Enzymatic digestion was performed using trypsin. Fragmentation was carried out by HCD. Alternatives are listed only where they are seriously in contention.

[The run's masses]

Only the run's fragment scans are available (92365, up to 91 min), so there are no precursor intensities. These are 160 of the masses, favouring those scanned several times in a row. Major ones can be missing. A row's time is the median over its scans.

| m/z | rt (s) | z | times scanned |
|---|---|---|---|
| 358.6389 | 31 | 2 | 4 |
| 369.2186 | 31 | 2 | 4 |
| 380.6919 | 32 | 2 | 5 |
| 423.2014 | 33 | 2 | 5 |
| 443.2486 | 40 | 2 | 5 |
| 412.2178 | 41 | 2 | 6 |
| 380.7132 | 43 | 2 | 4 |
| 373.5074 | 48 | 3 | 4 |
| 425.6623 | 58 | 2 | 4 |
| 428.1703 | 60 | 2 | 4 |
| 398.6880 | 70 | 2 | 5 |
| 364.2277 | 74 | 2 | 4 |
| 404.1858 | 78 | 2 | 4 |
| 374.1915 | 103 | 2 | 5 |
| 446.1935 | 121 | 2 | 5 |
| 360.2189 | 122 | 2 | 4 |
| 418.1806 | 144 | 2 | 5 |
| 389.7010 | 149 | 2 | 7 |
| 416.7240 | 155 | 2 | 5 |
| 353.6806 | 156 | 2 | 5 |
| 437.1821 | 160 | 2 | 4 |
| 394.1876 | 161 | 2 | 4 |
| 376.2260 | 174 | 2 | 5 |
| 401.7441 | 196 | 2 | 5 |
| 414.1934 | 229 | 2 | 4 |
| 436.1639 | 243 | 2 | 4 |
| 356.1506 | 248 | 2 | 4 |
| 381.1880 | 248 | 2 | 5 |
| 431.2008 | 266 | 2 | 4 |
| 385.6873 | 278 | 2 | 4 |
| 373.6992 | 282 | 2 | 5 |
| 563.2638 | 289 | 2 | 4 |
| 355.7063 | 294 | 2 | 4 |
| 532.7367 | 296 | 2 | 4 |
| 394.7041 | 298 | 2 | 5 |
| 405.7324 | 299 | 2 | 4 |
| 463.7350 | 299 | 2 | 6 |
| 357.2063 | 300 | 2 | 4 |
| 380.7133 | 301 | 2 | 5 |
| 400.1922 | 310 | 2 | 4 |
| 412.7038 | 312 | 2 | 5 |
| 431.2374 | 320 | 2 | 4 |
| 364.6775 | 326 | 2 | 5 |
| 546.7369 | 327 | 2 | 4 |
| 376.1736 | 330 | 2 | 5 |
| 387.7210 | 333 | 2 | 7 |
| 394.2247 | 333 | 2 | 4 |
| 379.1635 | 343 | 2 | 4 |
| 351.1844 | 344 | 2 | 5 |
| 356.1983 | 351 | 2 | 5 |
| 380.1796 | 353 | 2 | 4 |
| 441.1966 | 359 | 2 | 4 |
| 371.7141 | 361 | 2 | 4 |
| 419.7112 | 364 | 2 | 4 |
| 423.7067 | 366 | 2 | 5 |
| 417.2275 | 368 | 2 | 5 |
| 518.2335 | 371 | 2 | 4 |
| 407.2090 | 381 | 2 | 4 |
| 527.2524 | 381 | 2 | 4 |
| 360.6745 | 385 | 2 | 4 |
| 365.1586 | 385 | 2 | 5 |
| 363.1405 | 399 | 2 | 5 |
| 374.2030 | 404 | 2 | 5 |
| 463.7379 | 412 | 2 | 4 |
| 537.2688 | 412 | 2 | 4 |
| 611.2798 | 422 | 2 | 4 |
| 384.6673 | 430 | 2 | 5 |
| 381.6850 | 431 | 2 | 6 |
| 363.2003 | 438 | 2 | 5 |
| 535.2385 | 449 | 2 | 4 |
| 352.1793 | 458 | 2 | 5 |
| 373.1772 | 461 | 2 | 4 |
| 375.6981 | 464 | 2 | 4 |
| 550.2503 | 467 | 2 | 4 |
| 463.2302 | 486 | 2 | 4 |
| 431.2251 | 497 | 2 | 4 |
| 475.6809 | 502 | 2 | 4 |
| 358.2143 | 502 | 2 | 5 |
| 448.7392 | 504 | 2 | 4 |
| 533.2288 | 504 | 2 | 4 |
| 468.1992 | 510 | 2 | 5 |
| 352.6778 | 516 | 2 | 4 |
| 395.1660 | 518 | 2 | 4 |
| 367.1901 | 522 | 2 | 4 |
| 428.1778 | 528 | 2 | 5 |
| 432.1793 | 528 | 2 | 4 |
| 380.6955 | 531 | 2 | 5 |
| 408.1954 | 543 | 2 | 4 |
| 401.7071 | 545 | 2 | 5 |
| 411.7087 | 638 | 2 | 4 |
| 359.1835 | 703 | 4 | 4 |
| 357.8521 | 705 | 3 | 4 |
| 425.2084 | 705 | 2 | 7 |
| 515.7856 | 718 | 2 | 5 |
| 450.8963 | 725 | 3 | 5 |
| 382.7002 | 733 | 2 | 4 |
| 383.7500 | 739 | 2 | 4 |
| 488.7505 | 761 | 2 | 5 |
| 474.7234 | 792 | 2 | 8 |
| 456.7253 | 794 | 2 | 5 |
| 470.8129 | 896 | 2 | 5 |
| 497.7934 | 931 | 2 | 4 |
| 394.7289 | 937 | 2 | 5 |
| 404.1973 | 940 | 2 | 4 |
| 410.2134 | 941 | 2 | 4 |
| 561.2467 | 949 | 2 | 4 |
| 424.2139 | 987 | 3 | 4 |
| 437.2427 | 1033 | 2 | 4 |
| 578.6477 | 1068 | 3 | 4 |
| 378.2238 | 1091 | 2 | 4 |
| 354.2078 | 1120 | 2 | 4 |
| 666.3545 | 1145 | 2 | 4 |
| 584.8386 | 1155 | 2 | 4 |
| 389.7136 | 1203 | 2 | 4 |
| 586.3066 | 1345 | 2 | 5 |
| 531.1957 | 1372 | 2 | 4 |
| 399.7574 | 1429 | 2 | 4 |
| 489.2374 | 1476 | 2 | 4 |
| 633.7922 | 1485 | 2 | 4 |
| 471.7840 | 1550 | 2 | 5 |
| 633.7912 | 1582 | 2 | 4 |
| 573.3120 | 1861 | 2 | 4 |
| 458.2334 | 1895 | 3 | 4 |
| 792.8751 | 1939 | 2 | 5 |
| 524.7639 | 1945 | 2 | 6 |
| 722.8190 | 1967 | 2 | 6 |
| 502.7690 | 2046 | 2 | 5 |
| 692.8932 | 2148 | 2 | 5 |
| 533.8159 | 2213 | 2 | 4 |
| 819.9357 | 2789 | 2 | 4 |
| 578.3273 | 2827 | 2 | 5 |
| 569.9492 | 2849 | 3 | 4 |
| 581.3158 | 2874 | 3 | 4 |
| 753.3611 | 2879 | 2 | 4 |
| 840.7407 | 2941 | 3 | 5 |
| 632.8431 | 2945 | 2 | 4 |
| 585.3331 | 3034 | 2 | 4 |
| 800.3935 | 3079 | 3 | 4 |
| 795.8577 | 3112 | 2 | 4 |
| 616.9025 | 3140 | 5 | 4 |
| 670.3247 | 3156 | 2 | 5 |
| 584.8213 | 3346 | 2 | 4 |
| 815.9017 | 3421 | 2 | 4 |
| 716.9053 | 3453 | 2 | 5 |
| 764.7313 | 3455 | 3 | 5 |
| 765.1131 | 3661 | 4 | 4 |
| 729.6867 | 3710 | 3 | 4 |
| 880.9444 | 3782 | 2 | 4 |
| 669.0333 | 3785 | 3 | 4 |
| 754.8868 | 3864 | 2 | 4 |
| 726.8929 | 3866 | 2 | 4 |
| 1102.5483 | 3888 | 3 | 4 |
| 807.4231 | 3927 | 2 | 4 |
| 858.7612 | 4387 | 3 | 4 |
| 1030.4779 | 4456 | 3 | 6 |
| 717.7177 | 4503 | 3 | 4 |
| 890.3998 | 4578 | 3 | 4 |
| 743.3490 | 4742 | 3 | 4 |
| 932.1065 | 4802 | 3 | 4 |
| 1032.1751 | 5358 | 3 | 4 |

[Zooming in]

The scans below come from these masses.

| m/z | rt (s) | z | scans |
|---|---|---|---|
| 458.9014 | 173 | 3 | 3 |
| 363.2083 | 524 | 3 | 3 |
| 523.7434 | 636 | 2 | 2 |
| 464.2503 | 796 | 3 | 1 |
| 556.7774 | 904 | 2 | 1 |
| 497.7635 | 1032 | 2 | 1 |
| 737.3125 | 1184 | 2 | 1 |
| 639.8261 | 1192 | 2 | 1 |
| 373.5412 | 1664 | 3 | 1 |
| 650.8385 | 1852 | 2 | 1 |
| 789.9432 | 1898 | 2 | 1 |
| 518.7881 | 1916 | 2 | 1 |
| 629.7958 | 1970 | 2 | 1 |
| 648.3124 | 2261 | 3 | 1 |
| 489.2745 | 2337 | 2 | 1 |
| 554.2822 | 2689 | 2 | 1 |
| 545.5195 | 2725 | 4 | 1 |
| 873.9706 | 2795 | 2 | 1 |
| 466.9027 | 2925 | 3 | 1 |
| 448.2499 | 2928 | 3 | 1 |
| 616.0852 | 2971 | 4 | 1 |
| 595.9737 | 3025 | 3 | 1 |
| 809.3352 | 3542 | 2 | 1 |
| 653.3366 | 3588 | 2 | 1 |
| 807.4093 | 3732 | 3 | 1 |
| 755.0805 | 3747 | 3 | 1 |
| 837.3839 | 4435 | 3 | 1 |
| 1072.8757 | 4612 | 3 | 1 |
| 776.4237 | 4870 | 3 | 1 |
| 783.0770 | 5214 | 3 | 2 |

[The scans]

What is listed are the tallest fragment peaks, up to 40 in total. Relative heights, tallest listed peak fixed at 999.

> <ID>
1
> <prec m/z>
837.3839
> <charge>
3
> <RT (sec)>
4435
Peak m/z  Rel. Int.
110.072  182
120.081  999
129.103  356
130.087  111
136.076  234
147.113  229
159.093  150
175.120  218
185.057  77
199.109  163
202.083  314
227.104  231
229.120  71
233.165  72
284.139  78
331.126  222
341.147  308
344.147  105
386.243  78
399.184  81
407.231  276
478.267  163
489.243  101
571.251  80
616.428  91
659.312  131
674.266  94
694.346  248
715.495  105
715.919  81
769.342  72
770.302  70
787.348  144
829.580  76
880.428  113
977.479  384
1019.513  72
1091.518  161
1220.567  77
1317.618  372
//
Ions assigned: y1 +K 147.113, y3 +PY 407.231, y4 +A 478.267, y6 +SE 694.346, y7 +W 880.428, y8 +P 977.479, y8++ 489.243, y9 +N 1091.518, y10 +E 1220.567, y11 +P 1317.618, y11++ 659.312, b2 +SN 202.083, b3 +E 331.126, b6 +LDD 674.266, b7 +L 787.348, y1-H2O 129.103, y1-NH3 130.087, b2-NH3 185.057, b7-H2O 769.342, internal PE-CO 199.109, internal PE 227.104, internal LD 229.120, internal PW 284.139, internal PEN 341.147, internal LDD 344.147, internal PWSEA 571.251, F immonium 120.081, Y immonium 136.076, W immonium 159.093
Best candidate: SNELDDLFSTAPENPWSEAPYK 99%

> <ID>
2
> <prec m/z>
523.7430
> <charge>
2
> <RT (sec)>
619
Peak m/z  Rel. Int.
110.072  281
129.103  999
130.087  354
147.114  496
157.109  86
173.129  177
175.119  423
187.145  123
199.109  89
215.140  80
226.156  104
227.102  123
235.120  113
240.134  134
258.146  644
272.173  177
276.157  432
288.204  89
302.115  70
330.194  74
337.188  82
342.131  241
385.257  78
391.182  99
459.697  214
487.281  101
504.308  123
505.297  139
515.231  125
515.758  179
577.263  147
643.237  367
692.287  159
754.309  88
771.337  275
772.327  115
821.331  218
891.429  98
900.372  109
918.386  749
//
Ions assigned: y1 +K 147.114, y2 +E 276.157, y3 +D 391.182, y4 +W 577.263, y5 +D 692.287, y6 +E 821.331, y7 +P 918.386, y7++ 459.697, b2 +KP 226.156, b6 771.337, b7 +E 900.372, y1-H2O 129.103, y1-NH3 130.087, y2-H2O 258.146, b3-H2O 337.188, b4-NH3++ 227.102, b6-NH3 754.309, parent-NH3++ 515.231, internal DW 302.115, internal PED 342.131, internal PEDWD 643.237
Best candidate: KPEDWDEK 99%

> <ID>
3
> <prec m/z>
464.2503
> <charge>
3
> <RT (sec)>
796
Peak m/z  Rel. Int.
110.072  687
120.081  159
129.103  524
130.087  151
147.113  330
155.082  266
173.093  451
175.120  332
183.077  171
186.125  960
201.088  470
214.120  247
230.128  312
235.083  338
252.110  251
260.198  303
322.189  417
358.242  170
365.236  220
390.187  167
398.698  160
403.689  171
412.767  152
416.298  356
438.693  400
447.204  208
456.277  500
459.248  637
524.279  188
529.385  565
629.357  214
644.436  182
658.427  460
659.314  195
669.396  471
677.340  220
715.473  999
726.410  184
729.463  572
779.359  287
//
Ions assigned: y1 +R 175.120, y2 +F 322.189, y3 +H 459.248, y3++ 230.128, y6 +GPI 726.410, y9++ +PSH 524.279, H immonium 110.072, F immonium 120.081
Best candidate: NTKPSHGPIHFR 95%

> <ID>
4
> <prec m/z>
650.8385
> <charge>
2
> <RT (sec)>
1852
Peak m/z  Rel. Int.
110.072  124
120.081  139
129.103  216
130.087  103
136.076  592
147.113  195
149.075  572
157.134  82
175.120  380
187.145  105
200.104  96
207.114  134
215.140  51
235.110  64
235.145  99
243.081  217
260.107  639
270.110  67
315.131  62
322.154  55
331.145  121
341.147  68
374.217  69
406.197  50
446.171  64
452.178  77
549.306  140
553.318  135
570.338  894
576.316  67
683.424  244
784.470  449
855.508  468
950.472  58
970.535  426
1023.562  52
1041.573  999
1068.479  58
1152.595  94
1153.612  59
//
Ions assigned: y1 +R 175.120, y3 +AQ 374.217, y5 +PV 570.338, y6 +L 683.424, y7 +T 784.470, y8 +A 855.508, y9 +D 970.535, y10 +A 1041.573, b2 +MQ 260.107, b3 +A 331.145, b4 +D 446.171, y10-H2O 1023.562, y11-NH3 1152.595, y11-H2O++ 576.316, b2-NH3 243.081, internal TL-CO 187.145, internal QA 200.104, internal TL 215.140, internal QAD 315.131
Best candidate: MQADATLPVAQR 99%

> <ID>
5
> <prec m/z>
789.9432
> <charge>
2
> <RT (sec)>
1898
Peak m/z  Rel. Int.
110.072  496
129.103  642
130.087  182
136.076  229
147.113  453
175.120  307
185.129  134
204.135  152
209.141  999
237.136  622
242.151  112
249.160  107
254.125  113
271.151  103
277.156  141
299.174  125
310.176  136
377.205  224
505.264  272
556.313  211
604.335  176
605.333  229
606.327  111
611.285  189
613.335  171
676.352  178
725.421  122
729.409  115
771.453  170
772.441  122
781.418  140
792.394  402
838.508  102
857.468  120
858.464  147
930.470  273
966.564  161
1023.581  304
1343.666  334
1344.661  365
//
Ions assigned: y1 +K 147.113, y2 +G 204.135, y6 556.313, y7 +G 613.335, b2 +NR 271.151, b6 725.421, b7 +I 838.508, b8 +Q 966.564, b9 +G 1023.581, y1-H2O 129.103, y1-NH3 130.087, b2-NH3 254.125, internal IQG 299.174
Best candidate: NRPIMIIQGPPGTGK 99%

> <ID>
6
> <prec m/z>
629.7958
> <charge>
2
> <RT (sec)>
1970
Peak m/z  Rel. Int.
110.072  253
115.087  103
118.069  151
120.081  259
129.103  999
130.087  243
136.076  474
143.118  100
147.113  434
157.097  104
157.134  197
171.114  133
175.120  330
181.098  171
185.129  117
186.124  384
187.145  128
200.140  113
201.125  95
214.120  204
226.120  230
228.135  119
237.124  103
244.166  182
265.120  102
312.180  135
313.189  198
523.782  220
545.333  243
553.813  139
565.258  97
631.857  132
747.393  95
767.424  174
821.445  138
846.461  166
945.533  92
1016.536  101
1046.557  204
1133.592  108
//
Ions assigned: none
Best candidate: no confident match

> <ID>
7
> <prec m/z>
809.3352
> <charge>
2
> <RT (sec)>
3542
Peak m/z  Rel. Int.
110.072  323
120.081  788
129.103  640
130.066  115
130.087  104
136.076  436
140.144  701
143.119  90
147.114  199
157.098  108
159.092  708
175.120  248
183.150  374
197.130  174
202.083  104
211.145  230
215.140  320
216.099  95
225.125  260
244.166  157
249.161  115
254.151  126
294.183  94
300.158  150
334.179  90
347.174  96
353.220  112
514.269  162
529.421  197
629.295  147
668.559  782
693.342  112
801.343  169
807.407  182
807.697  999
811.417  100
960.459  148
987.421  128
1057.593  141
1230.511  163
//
Ions assigned: y1 +K 147.114, y2 +F 294.183, y4 +GY 514.269, y5 +D 629.295, y7 +GD 801.343, y8 +W 987.421, y11 +GAD 1230.511, b2 +NS 202.083, y1-H2O 129.103, y1-NH3 130.087, F immonium 120.081, Y immonium 136.076, W immonium 159.092
Best candidate: NSWGADWGDDGYFK 99%

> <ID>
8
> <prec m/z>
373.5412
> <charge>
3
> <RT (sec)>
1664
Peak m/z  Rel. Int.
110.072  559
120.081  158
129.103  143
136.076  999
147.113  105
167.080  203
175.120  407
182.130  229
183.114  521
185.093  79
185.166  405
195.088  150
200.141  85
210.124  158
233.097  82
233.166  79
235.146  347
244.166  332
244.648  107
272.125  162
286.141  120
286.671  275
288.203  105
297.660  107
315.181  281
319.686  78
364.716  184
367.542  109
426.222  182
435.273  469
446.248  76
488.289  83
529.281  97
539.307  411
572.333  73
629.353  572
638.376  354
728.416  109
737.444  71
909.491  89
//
Ions assigned: y1 +R 175.120, y2 +L 288.203, y3 +F 435.273, y4 +H 572.333, y4++ 286.671, y5 +G 629.353, y5++ 315.181, y6++ +V 364.716, y7++ +Y 446.248, b2-H2O 210.124, b5-H2O 529.281, a2 200.141, parent-H2O+++ 367.542, internal GH 195.088, H immonium 110.072, F immonium 120.081, Y immonium 136.076
Best candidate: QVYVGHFLR 95%

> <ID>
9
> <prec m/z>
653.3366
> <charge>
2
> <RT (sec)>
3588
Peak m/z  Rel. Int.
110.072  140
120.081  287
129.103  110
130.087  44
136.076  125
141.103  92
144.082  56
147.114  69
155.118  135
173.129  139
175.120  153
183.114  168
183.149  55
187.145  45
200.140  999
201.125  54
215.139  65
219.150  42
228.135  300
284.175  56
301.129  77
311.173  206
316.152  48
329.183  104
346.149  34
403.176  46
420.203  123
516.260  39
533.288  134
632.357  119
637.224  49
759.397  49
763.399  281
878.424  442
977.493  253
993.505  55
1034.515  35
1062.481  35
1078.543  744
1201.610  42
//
Ions assigned: y1 +R 175.120, y4 +GGM 420.203, y5 +L 533.288, y6 +V 632.357, y7 +M 763.399, y8 +D 878.424, y9 +V 977.493, y10 +T 1078.543, b2 +NI 228.135, b3 +T 329.183, y4-NH3 403.176, y5-NH3 516.260, b3-H2O 311.173, a2 200.140, internal TV-CO 173.129, internal TV-H2O 183.114, internal IT-CO 187.145, internal TV 201.125, internal IT 215.139, internal TVD 316.152
Best candidate: NITVDMVLGGMR 99%

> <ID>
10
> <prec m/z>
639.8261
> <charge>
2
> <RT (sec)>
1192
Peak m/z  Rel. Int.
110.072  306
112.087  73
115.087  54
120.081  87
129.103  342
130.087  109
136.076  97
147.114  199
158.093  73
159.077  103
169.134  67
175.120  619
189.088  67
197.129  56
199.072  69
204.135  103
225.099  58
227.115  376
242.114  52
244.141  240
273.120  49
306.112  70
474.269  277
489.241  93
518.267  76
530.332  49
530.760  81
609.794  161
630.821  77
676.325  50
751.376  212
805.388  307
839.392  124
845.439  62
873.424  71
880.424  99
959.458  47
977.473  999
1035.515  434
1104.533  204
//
Ions assigned: y1 +R 175.120, y4 +LAD 474.269, y6 +SD 676.325, y7 +Y 839.392, y9 +PV 1035.515, b2 +SR 244.141, b7 805.388, b10 +LAD 1104.533, y1-NH3 158.093, y2-NH3 273.120, b2-NH3 227.115, parent-H2O++ 630.821, internal PV-CO 169.134, internal PV 197.129, R-NH3 immonium 112.087, Y immonium 136.076
Best candidate: SRPVYSDLADR 99%

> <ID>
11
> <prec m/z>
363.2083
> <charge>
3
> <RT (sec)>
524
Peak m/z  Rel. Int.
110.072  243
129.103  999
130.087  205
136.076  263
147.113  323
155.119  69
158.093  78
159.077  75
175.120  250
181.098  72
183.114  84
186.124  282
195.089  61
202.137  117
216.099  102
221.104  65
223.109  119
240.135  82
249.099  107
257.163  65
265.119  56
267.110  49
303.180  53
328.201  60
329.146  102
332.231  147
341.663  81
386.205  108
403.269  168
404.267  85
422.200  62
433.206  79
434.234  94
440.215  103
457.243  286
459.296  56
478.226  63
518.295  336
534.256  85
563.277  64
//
Ions assigned: y1 +K 147.113, y3 +GK 332.231, y4 +A 403.269, y4++ 202.137, y5 +D 518.295, b2 +KQ 257.163, b3 +E 386.205, b4 +A 457.243, y1-H2O 129.103, y1-NH3 130.087, b2-NH3 240.135, b4-NH3 440.215, internal QEA 329.146
Best candidate: KQEAIDAGKK 99%

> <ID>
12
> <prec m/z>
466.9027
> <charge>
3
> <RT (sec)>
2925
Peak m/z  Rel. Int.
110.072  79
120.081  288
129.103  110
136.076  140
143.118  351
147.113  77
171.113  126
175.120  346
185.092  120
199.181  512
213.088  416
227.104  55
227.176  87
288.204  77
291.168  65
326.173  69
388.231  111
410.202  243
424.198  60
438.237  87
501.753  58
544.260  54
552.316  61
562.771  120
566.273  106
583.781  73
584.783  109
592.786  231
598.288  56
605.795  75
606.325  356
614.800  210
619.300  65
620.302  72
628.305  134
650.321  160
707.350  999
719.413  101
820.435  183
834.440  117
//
Ions assigned: y1 +R 175.120, y2 +I 288.204, y4 +YT 552.316, y8++ 501.753, y9++ +E 566.273, y10++ +P 614.800, y10+++ 410.202, y11++ +A 650.321, b2 +VA 171.113, y10-H2O++ 605.795, a2 143.118, internal PEV 326.173, Y immonium 136.076
Best candidate: VAPEVIAEYTIR with a calcium ion in place of two protons (+37.947 Da); the site is not settled 90%

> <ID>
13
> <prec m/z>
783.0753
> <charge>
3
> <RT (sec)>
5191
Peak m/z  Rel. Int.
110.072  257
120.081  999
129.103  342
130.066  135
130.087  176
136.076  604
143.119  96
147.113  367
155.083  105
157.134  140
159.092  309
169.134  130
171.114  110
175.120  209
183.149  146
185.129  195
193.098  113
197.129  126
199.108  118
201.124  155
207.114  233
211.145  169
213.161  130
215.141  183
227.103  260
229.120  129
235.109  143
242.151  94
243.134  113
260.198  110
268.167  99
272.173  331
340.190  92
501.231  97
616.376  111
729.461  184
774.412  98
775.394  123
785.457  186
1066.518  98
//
Ions assigned: y1 +K 147.113, y5 616.376, y6 +I 729.461, b6 501.231, y1-H2O 129.103, y1-NH3 130.087, internal GAI 242.151, F immonium 120.081
Best candidate: SDLGGAIIEGADFSDAVIDLLQK 60%; or something else 40%

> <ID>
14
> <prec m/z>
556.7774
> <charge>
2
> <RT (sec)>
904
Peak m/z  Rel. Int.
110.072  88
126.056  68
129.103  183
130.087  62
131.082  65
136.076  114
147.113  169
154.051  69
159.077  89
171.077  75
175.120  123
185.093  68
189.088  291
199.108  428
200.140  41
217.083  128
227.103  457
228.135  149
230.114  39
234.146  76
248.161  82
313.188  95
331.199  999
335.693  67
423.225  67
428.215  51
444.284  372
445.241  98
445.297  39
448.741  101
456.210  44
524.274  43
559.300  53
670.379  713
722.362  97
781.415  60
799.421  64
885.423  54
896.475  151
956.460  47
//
Ions assigned: y1 +K 147.113, y2 +T 248.161, y4 +PV 444.284, y6 +PE 670.379, y6++ 335.693, y7 +E 799.421, y8 +P 896.475, y8++ 448.741, b2 +SE 217.083, y1-H2O 129.103, y1-NH3 130.087, y7-H2O 781.415, a2 189.088, internal PEPV 423.225, internal PEPVT 524.274
Best candidate: SEPEPEPVTK 99%
Probable second peptide in the scan: SAAYYQQGAR (2+, m/z 557.77): b2 159.077, y1 175.120, b3 230.114, y5 559.300, y6 722.362, y7 885.423, y8 956.460

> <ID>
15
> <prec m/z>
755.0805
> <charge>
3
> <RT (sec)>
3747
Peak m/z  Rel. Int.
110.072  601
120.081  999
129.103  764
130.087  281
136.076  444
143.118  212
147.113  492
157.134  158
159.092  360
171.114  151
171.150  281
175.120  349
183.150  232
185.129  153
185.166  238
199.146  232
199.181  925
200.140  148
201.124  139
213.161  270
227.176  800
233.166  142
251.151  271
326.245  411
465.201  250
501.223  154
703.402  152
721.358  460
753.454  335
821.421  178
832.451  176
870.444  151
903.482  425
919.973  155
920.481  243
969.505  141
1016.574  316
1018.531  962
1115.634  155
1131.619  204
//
Ions assigned: y1 +K 147.113, y7 721.358, y10 +PSL 1018.531, y11 +L 1131.619, y17++ 870.444, y18++ +V 919.973, y19++ +V 969.505, b2 +LI 227.176, b3 +V 326.245, y1-H2O 129.103, y1-NH3 130.087, a2 199.181, internal GI-CO 143.118, internal GI 171.114, internal VV-CO 171.150, internal IV-CO 185.166, internal VV 199.146, internal SL 201.124, internal IV 213.161, internal HL 251.151, H immonium 110.072, y18++ 13C 920.481
Best candidate: LIVVVGGIDEHLPSLPSTTGMK 90%

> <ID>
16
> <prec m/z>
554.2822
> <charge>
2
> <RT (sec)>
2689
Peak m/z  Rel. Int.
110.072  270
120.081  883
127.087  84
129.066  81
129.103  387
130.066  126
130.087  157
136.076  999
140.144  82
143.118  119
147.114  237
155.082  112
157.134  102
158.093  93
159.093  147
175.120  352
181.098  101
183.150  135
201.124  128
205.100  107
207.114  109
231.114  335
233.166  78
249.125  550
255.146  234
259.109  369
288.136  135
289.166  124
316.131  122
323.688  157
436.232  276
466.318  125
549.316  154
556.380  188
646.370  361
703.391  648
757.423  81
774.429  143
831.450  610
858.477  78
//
Ions assigned: y1 +R 175.120, y2 +N 289.166, y3 +F 436.232, y4 +L 549.316, y5 +P 646.370, y5++ 323.688, y6 +G 703.391, y7 +A 774.429, y8 +G 831.450, y1-NH3 158.093, b2-H2O 259.109, b3-H2O 316.131, a2 249.125, internal GP-CO 127.087, internal GA 129.066, internal GP 155.082, internal FG 205.100, F immonium 120.081
Best candidate: EFGAGPLFNR 99%

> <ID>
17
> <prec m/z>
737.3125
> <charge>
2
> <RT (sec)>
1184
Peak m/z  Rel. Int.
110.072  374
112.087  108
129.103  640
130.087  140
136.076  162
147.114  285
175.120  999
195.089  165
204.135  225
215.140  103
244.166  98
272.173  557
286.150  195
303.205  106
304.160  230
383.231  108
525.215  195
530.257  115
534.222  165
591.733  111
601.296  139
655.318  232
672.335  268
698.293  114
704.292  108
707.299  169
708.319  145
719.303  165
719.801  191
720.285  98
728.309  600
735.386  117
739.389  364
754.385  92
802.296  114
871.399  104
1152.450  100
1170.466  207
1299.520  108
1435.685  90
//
Ions assigned: y1 +R 175.120, y2 +E 304.160, y4 +PE 530.257, y5 +A 601.296, y6 +A 672.335, y9++ +EID[+37.9469] 534.222, y10++ +D 591.733, b6 802.296, b10 1170.466, b11 +E 1299.520, y2-H2O 286.150, y9-H2O++ 525.215, b10-H2O 1152.450, parent-H2O++ 728.309, R-NH3 immonium 112.087, Y immonium 136.076
Best candidate: KYDEIDAAPEER, carrying a calcium ion in place of two protons (+37.947 Da) at an undetermined site 90%

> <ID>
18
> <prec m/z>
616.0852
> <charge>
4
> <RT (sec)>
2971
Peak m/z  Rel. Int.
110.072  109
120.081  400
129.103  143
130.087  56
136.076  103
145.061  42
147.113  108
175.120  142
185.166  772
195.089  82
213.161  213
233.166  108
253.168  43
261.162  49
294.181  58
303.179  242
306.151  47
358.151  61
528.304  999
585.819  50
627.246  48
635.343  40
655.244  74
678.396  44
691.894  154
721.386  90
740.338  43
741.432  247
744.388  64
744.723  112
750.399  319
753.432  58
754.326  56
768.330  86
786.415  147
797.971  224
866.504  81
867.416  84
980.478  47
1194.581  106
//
Ions assigned: y1 +R 175.120, y3 +GA 303.179, y8 786.415, y10++ +LR 528.304, y11++ +D 585.819, y13++ +LV 691.894, y14++ +V 741.432, y15++ +L 797.971, y16++ +H 866.504, y21+++ 721.386, y22+++ +S 750.399, b2 +LV 213.161, b10 980.478, a2 185.166, internal SG 145.061, H immonium 110.072
Best candidate: LVSGGSDNHLVLVDLRPLGTDGAR 99%

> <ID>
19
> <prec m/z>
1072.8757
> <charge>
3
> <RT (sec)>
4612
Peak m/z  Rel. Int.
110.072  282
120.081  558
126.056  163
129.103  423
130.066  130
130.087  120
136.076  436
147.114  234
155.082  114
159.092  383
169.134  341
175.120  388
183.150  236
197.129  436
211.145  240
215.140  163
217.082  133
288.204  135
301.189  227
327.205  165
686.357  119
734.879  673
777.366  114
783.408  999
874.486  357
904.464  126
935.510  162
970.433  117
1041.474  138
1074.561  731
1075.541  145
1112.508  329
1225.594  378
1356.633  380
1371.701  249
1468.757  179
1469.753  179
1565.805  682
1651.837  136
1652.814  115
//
Ions assigned: y1 +R 175.120, y2 +I 288.204, y7 904.464, y11 1371.701, y11++ 686.357, y12 +P 1468.757, y12++ 734.879, y13 +P 1565.805, y13++ 783.408, b8 970.433, b9 +A 1041.474, b10 +A 1112.508, b11 +I 1225.594, b12 +M 1356.633, b15 +PVV 1651.837, internal PV-CO 169.134, internal PV 197.129, H immonium 110.072, F immonium 120.081, y12 13C 1469.753
Best candidate: EELGFEHQAAIMPVVPPPEQLLNMEEIR 90%

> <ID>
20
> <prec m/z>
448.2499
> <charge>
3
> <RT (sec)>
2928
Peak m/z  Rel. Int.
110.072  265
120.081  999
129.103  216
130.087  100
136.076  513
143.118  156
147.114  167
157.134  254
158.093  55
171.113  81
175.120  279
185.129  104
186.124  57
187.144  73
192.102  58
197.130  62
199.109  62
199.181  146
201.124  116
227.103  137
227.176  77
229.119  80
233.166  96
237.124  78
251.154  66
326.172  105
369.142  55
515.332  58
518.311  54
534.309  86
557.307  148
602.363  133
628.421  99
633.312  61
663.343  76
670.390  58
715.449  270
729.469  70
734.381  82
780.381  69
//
Ions assigned: y1 +R 175.120, y3++ +T[-18.0106]I 186.124, y4 +Y 534.309, y5 +E 663.343, y6 +A 734.381, b2 +VA 171.113, y1-NH3 158.093, a2 143.118, internal PEV 326.172, Y immonium 136.076
Best candidate: VAPEVIAEYT[-18.0106]IR 85%; or something else 15%

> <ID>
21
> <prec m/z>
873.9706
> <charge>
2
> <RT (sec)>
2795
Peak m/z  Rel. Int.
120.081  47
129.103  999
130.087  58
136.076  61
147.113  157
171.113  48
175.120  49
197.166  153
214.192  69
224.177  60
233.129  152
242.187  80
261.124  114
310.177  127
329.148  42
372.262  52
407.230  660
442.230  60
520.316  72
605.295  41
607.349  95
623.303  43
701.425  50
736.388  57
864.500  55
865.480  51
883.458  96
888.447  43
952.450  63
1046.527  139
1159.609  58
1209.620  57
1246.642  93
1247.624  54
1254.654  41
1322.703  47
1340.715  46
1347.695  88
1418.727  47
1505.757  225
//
Ions assigned: y1 +K 147.113, y2 +Y 310.177, y3 +P 407.230, y4 +L 520.316, y5 +S 607.349, y6 +E 736.388, y7 +F 883.458, y7++ 442.230, y8 +Y 1046.527, y9 +I 1159.609, y10 +S 1246.642, y11 +T 1347.695, y12 +A 1418.727, y13 +S 1505.757, b2 +KI 242.187, b7 701.425, b12 1340.715, y1-H2O 129.103, y1-NH3 130.087, b2-H2O 224.177, b11-H2O 1209.620, b12-H2O 1322.703, a2 214.192, internal PY-CO 233.129, internal PY 261.124, F immonium 120.081, Y immonium 136.076
Best candidate: KISATSIYFESLPYK 99%

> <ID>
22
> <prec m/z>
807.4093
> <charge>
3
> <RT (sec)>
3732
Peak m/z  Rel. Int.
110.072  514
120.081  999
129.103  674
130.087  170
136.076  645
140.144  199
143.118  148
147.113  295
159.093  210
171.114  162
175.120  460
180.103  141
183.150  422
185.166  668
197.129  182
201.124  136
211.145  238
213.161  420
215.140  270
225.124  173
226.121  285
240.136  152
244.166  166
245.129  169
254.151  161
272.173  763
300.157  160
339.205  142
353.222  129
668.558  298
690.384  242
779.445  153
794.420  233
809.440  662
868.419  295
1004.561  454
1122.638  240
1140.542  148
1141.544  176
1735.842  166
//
Ions assigned: y1 +R 175.120, y6 690.384, y14 1735.842, y14++ 868.419, b2 +IV 213.161, a2 185.166, H immonium 110.072, F immonium 120.081, Y immonium 136.076
Best candidate: IVEPFVPHDQEYYLSIVSER 50%; or something else 50%

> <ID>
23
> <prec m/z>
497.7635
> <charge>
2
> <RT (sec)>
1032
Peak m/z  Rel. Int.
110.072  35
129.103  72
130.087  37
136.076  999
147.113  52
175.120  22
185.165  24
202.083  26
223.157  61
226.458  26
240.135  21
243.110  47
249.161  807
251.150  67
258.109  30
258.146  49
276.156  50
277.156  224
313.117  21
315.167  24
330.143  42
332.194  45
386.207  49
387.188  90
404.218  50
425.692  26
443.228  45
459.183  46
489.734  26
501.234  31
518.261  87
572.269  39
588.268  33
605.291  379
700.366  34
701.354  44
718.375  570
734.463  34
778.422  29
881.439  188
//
Ions assigned: y1 +K 147.113, y2 +E 276.156, y3 +Q 404.218, y4 +N 518.261, y5 +S 605.291, y6 +L 718.375, y7 +Y 881.439, b2 +LY 277.156, y1-H2O 129.103, y1-NH3 130.087, y2-H2O 258.146, y3-H2O 386.207, y3-NH3 387.188, y4-NH3 501.234, y5-NH3 588.268, y6-H2O 700.366, a2 249.161, internal SN 202.083, internal NQ 243.110, internal QE 258.109, internal LSN 315.167, internal SNQ 330.143, internal LSNQ 443.228, internal SNQE 459.183, Y immonium 136.076
Best candidate: LYLSNQEK 99%

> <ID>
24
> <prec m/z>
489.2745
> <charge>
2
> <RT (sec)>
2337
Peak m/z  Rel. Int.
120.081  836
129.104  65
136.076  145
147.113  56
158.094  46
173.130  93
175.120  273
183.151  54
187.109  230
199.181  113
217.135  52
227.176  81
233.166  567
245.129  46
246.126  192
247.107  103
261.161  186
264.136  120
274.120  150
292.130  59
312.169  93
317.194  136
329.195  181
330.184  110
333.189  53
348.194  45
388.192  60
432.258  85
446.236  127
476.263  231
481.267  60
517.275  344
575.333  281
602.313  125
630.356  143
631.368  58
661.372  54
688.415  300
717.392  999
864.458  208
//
Ions assigned: y1 +R 175.120, y3 +AA 317.194, y4 +E 446.236, y5 +A 517.275, y6 +L 630.356, y7 +S 717.392, y8 +F 864.458, b2 +LF 261.161, b3 +S 348.194, y1-NH3 158.094, b3-H2O 330.184, a2 233.166, F immonium 120.081
Best candidate: LFSLAEAAR 99%
Probable second peptide in the scan: QYIVFPGR (2+, m/z 490.27): b2 292.130, y3 329.195, y4 476.263, y5 575.333, y6 688.415

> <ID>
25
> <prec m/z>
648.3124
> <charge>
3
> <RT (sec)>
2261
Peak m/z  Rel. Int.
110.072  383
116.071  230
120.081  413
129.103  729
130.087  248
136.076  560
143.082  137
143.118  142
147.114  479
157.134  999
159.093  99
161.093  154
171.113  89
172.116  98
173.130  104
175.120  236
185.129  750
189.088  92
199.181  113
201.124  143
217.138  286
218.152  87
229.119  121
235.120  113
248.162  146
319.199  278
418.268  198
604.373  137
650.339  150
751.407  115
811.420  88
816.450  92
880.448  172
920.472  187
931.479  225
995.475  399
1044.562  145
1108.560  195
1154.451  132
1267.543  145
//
Ions assigned: y1 +K 147.114, y2 +A 218.152, b2 +ST 189.088, y1-H2O 129.103, y1-NH3 130.087, y2-NH3 201.124, a2 161.093, H immonium 110.072, F immonium 120.081, Y immonium 136.076
Best candidate: STGEVM[+15.9949]GIHYESSIAFAK 60%; or something else 40%
Probable second peptide in the scan: ALLDEM[+15.9949]SVVATK (2+, m/z 646.84): b2 185.129, y2 248.162, y3 319.199, y4 418.268, y7 751.407, y8 880.448, y9 995.475, y10 1108.560

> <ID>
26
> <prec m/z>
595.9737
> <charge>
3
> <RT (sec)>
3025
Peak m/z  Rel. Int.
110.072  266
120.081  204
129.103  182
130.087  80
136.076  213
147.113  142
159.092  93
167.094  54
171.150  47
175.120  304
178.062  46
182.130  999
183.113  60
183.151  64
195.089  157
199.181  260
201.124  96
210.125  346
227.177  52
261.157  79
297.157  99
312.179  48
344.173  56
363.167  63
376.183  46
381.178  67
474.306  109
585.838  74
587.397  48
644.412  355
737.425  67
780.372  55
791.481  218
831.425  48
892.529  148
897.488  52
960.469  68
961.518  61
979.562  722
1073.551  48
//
Ions assigned: y1 +K 147.113, y3 +GG 261.157, y4 +D 376.183, y9 831.425, y10 +E 960.469, y11 +L 1073.551, y15++ 780.372, b2 +LI 227.177, y1-H2O 129.103, y1-NH3 130.087, a2 199.181, H immonium 110.072, Y immonium 136.076
Best candidate: LIAYDHLEGDLGLDGGK 90%

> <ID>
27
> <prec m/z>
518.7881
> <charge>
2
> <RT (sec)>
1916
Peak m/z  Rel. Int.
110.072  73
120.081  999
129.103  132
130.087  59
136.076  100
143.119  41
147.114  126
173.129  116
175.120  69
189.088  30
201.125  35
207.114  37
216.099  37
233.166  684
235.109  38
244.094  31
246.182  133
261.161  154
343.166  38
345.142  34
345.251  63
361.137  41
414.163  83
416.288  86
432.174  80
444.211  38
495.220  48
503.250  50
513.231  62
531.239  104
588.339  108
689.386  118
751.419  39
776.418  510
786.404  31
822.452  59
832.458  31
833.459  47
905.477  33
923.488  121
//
Ions assigned: y1 +K 147.114, y2 +V 246.182, y3 +V 345.251, y4 +A 416.288, y6 +GD 588.339, y7 +T 689.386, y8 +S 776.418, y9 +F 923.488, b2 +LF 261.161, y1-H2O 129.103, y1-NH3 130.087, y9-H2O 905.477, a2 233.166, internal ST 189.088, internal FS-CO 207.114, internal FS 235.109, internal GDA 244.094, internal TGDA 345.142, internal STGD 361.137, F immonium 120.081
Best candidate: LFSTGDAVVK 99%

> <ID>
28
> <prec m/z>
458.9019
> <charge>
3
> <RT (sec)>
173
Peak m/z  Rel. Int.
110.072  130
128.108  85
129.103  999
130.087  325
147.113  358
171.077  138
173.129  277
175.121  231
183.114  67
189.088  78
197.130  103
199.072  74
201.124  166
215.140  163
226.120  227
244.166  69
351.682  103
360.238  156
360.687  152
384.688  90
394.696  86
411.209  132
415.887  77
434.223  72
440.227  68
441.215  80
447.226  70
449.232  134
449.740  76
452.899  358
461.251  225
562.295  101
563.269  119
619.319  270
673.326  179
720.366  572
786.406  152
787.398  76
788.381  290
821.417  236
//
Ions assigned: y1 +K 147.113, y4 +ESA 434.223, y5 +E 563.269, y7 +PQ 788.381, y7++ 394.696, y11+++ 415.887, y1-H2O 129.103, y1-NH3 130.087, y2-NH3 201.124, y8-H2O++ 449.740, b2-H2O 199.072, b4-H2O 441.215, a2 189.088, parent-H2O+++ 452.899
Best candidate: ESNKKPQEESAK 90%

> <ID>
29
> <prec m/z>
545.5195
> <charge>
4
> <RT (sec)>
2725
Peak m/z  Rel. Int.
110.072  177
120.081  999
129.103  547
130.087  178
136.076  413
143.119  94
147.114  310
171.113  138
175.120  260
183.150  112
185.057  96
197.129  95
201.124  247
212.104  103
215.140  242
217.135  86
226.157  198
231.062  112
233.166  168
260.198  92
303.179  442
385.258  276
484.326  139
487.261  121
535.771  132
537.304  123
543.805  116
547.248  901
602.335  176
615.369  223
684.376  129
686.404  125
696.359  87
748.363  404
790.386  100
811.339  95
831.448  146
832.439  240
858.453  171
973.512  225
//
Ions assigned: none
Best candidate: no peptide assigned

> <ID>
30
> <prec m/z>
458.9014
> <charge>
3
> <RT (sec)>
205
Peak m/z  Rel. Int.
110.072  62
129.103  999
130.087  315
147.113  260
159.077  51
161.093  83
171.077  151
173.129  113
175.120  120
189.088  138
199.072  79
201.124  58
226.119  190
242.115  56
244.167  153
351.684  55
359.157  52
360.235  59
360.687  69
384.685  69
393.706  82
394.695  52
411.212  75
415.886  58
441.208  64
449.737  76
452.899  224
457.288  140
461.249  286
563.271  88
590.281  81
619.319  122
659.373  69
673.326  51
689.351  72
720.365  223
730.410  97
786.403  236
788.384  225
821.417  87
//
Same precursor as scan 28. The peaks in common include scan 28's y1, y5, y7, y7++ and y11+++.
Ions assigned: y1 +K 147.113, y5 563.271, y7 +PQ 788.384, y7++ 394.695, y11+++ 415.886, y1-H2O 129.103, y1-NH3 130.087, y2-NH3 201.124, y6-H2O 673.326, y8-H2O++ 449.737, b2-H2O 199.072, b4-H2O 441.208, a2 189.088, parent-H2O+++ 452.899
Best candidate: ESNKKPQEESAK 90%

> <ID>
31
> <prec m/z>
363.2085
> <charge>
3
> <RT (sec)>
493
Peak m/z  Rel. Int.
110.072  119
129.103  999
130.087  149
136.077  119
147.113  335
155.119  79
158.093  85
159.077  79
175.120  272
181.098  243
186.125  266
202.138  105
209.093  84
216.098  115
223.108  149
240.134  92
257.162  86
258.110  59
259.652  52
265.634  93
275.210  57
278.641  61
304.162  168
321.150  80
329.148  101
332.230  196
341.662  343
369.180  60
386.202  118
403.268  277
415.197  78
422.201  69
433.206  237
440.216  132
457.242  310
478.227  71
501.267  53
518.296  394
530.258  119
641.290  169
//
The same precursor as scan 11. Recurring here: scan 11's b2, b3, b4, y1, y3, y4, y4++ and y5.
Ions assigned: y1 +K 147.113, y2 +K 275.210, y3 +G 332.230, y4 +A 403.268, y4++ 202.138, y5 +D 518.296, y5++ 259.652, b2 +KQ 257.162, b3 +E 386.202, b4 +A 457.242, y1-H2O 129.103, y1-NH3 130.087, y5-NH3 501.267, b2-NH3 240.134, b3-NH3 369.180, b4-NH3 440.216, internal QEA 329.148
Best candidate: KQEAIDAGKK 99%

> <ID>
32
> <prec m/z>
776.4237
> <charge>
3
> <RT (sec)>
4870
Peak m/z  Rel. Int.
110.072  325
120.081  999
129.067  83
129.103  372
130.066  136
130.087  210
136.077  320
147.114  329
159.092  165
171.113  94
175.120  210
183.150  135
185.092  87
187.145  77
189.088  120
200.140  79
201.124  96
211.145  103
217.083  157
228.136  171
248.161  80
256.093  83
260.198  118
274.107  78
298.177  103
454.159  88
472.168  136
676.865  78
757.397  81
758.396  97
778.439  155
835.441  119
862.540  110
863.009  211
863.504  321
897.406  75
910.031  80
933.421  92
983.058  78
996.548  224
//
Ions assigned: y1 +K 147.114, y2 +I 260.198, y3++ +L 187.145, y8 862.540, y16++ 863.009, b2 +TD 217.083, y1-H2O 129.103, y1-NH3 130.087, b5-H2O 472.168, a2 189.088, internal DGT-H2O 256.093, internal DGT 274.107, internal IPS 298.177, H immonium 110.072, Y immonium 136.077, y16++ 13C 863.504
Best candidate: TDDGTIPSIVTDHIGVYLGLIK 90%

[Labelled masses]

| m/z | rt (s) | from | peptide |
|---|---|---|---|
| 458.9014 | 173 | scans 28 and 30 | ESNKKPQEESAK |
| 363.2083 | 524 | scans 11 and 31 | KQEAIDAGKK |
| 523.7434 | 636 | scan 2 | KPEDWDEK |
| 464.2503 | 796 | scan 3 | NTKPSHGPIHFR |
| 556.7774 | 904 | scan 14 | SEPEPEPVTK |
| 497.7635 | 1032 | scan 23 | LYLSNQEK |
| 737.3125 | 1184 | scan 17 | KYDEIDAAPEER with a calcium ion in place of two protons (+37.947 Da) (unlocalised) |
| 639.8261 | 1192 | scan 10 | SRPVYSDLADR |
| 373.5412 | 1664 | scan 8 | QVYVGHFLR |
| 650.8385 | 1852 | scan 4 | MQADATLPVAQR |
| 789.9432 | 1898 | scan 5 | NRPIMIIQGPPGTGK |
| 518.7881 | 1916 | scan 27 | LFSTGDAVVK |
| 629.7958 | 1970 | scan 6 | no label |
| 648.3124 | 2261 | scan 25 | STGEVM[+15.9949]GIHYESSIAFAK (uncertain) |
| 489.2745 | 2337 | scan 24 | LFSLAEAAR |
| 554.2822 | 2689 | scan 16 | EFGAGPLFNR |
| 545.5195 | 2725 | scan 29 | no label |
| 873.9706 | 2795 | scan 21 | KISATSIYFESLPYK |
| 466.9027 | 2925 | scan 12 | VAPEVIAEYTIR plus a calcium ion in place of two protons (+37.947 Da), site not determined |
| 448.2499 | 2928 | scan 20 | VAPEVIAEYT[-18.0106]IR |
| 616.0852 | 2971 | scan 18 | LVSGGSDNHLVLVDLRPLGTDGAR |
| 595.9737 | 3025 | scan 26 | LIAYDHLEGDLGLDGGK |
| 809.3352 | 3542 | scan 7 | NSWGADWGDDGYFK |
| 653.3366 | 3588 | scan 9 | NITVDMVLGGMR |
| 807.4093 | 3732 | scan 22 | IVEPFVPHDQEYYLSIVSER (only a guess) |
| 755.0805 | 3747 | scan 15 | LIVVVGGIDEHLPSLPSTTGMK |
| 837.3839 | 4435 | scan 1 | SNELDDLFSTAPENPWSEAPYK |
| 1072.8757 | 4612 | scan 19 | EELGFEHQAAIMPVVPPPEQLLNMEEIR |
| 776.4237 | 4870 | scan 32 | TDDGTIPSIVTDHIGVYLGLIK |
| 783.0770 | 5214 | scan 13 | SDLGGAIIEGADFSDAVIDLLQK (uncertain) |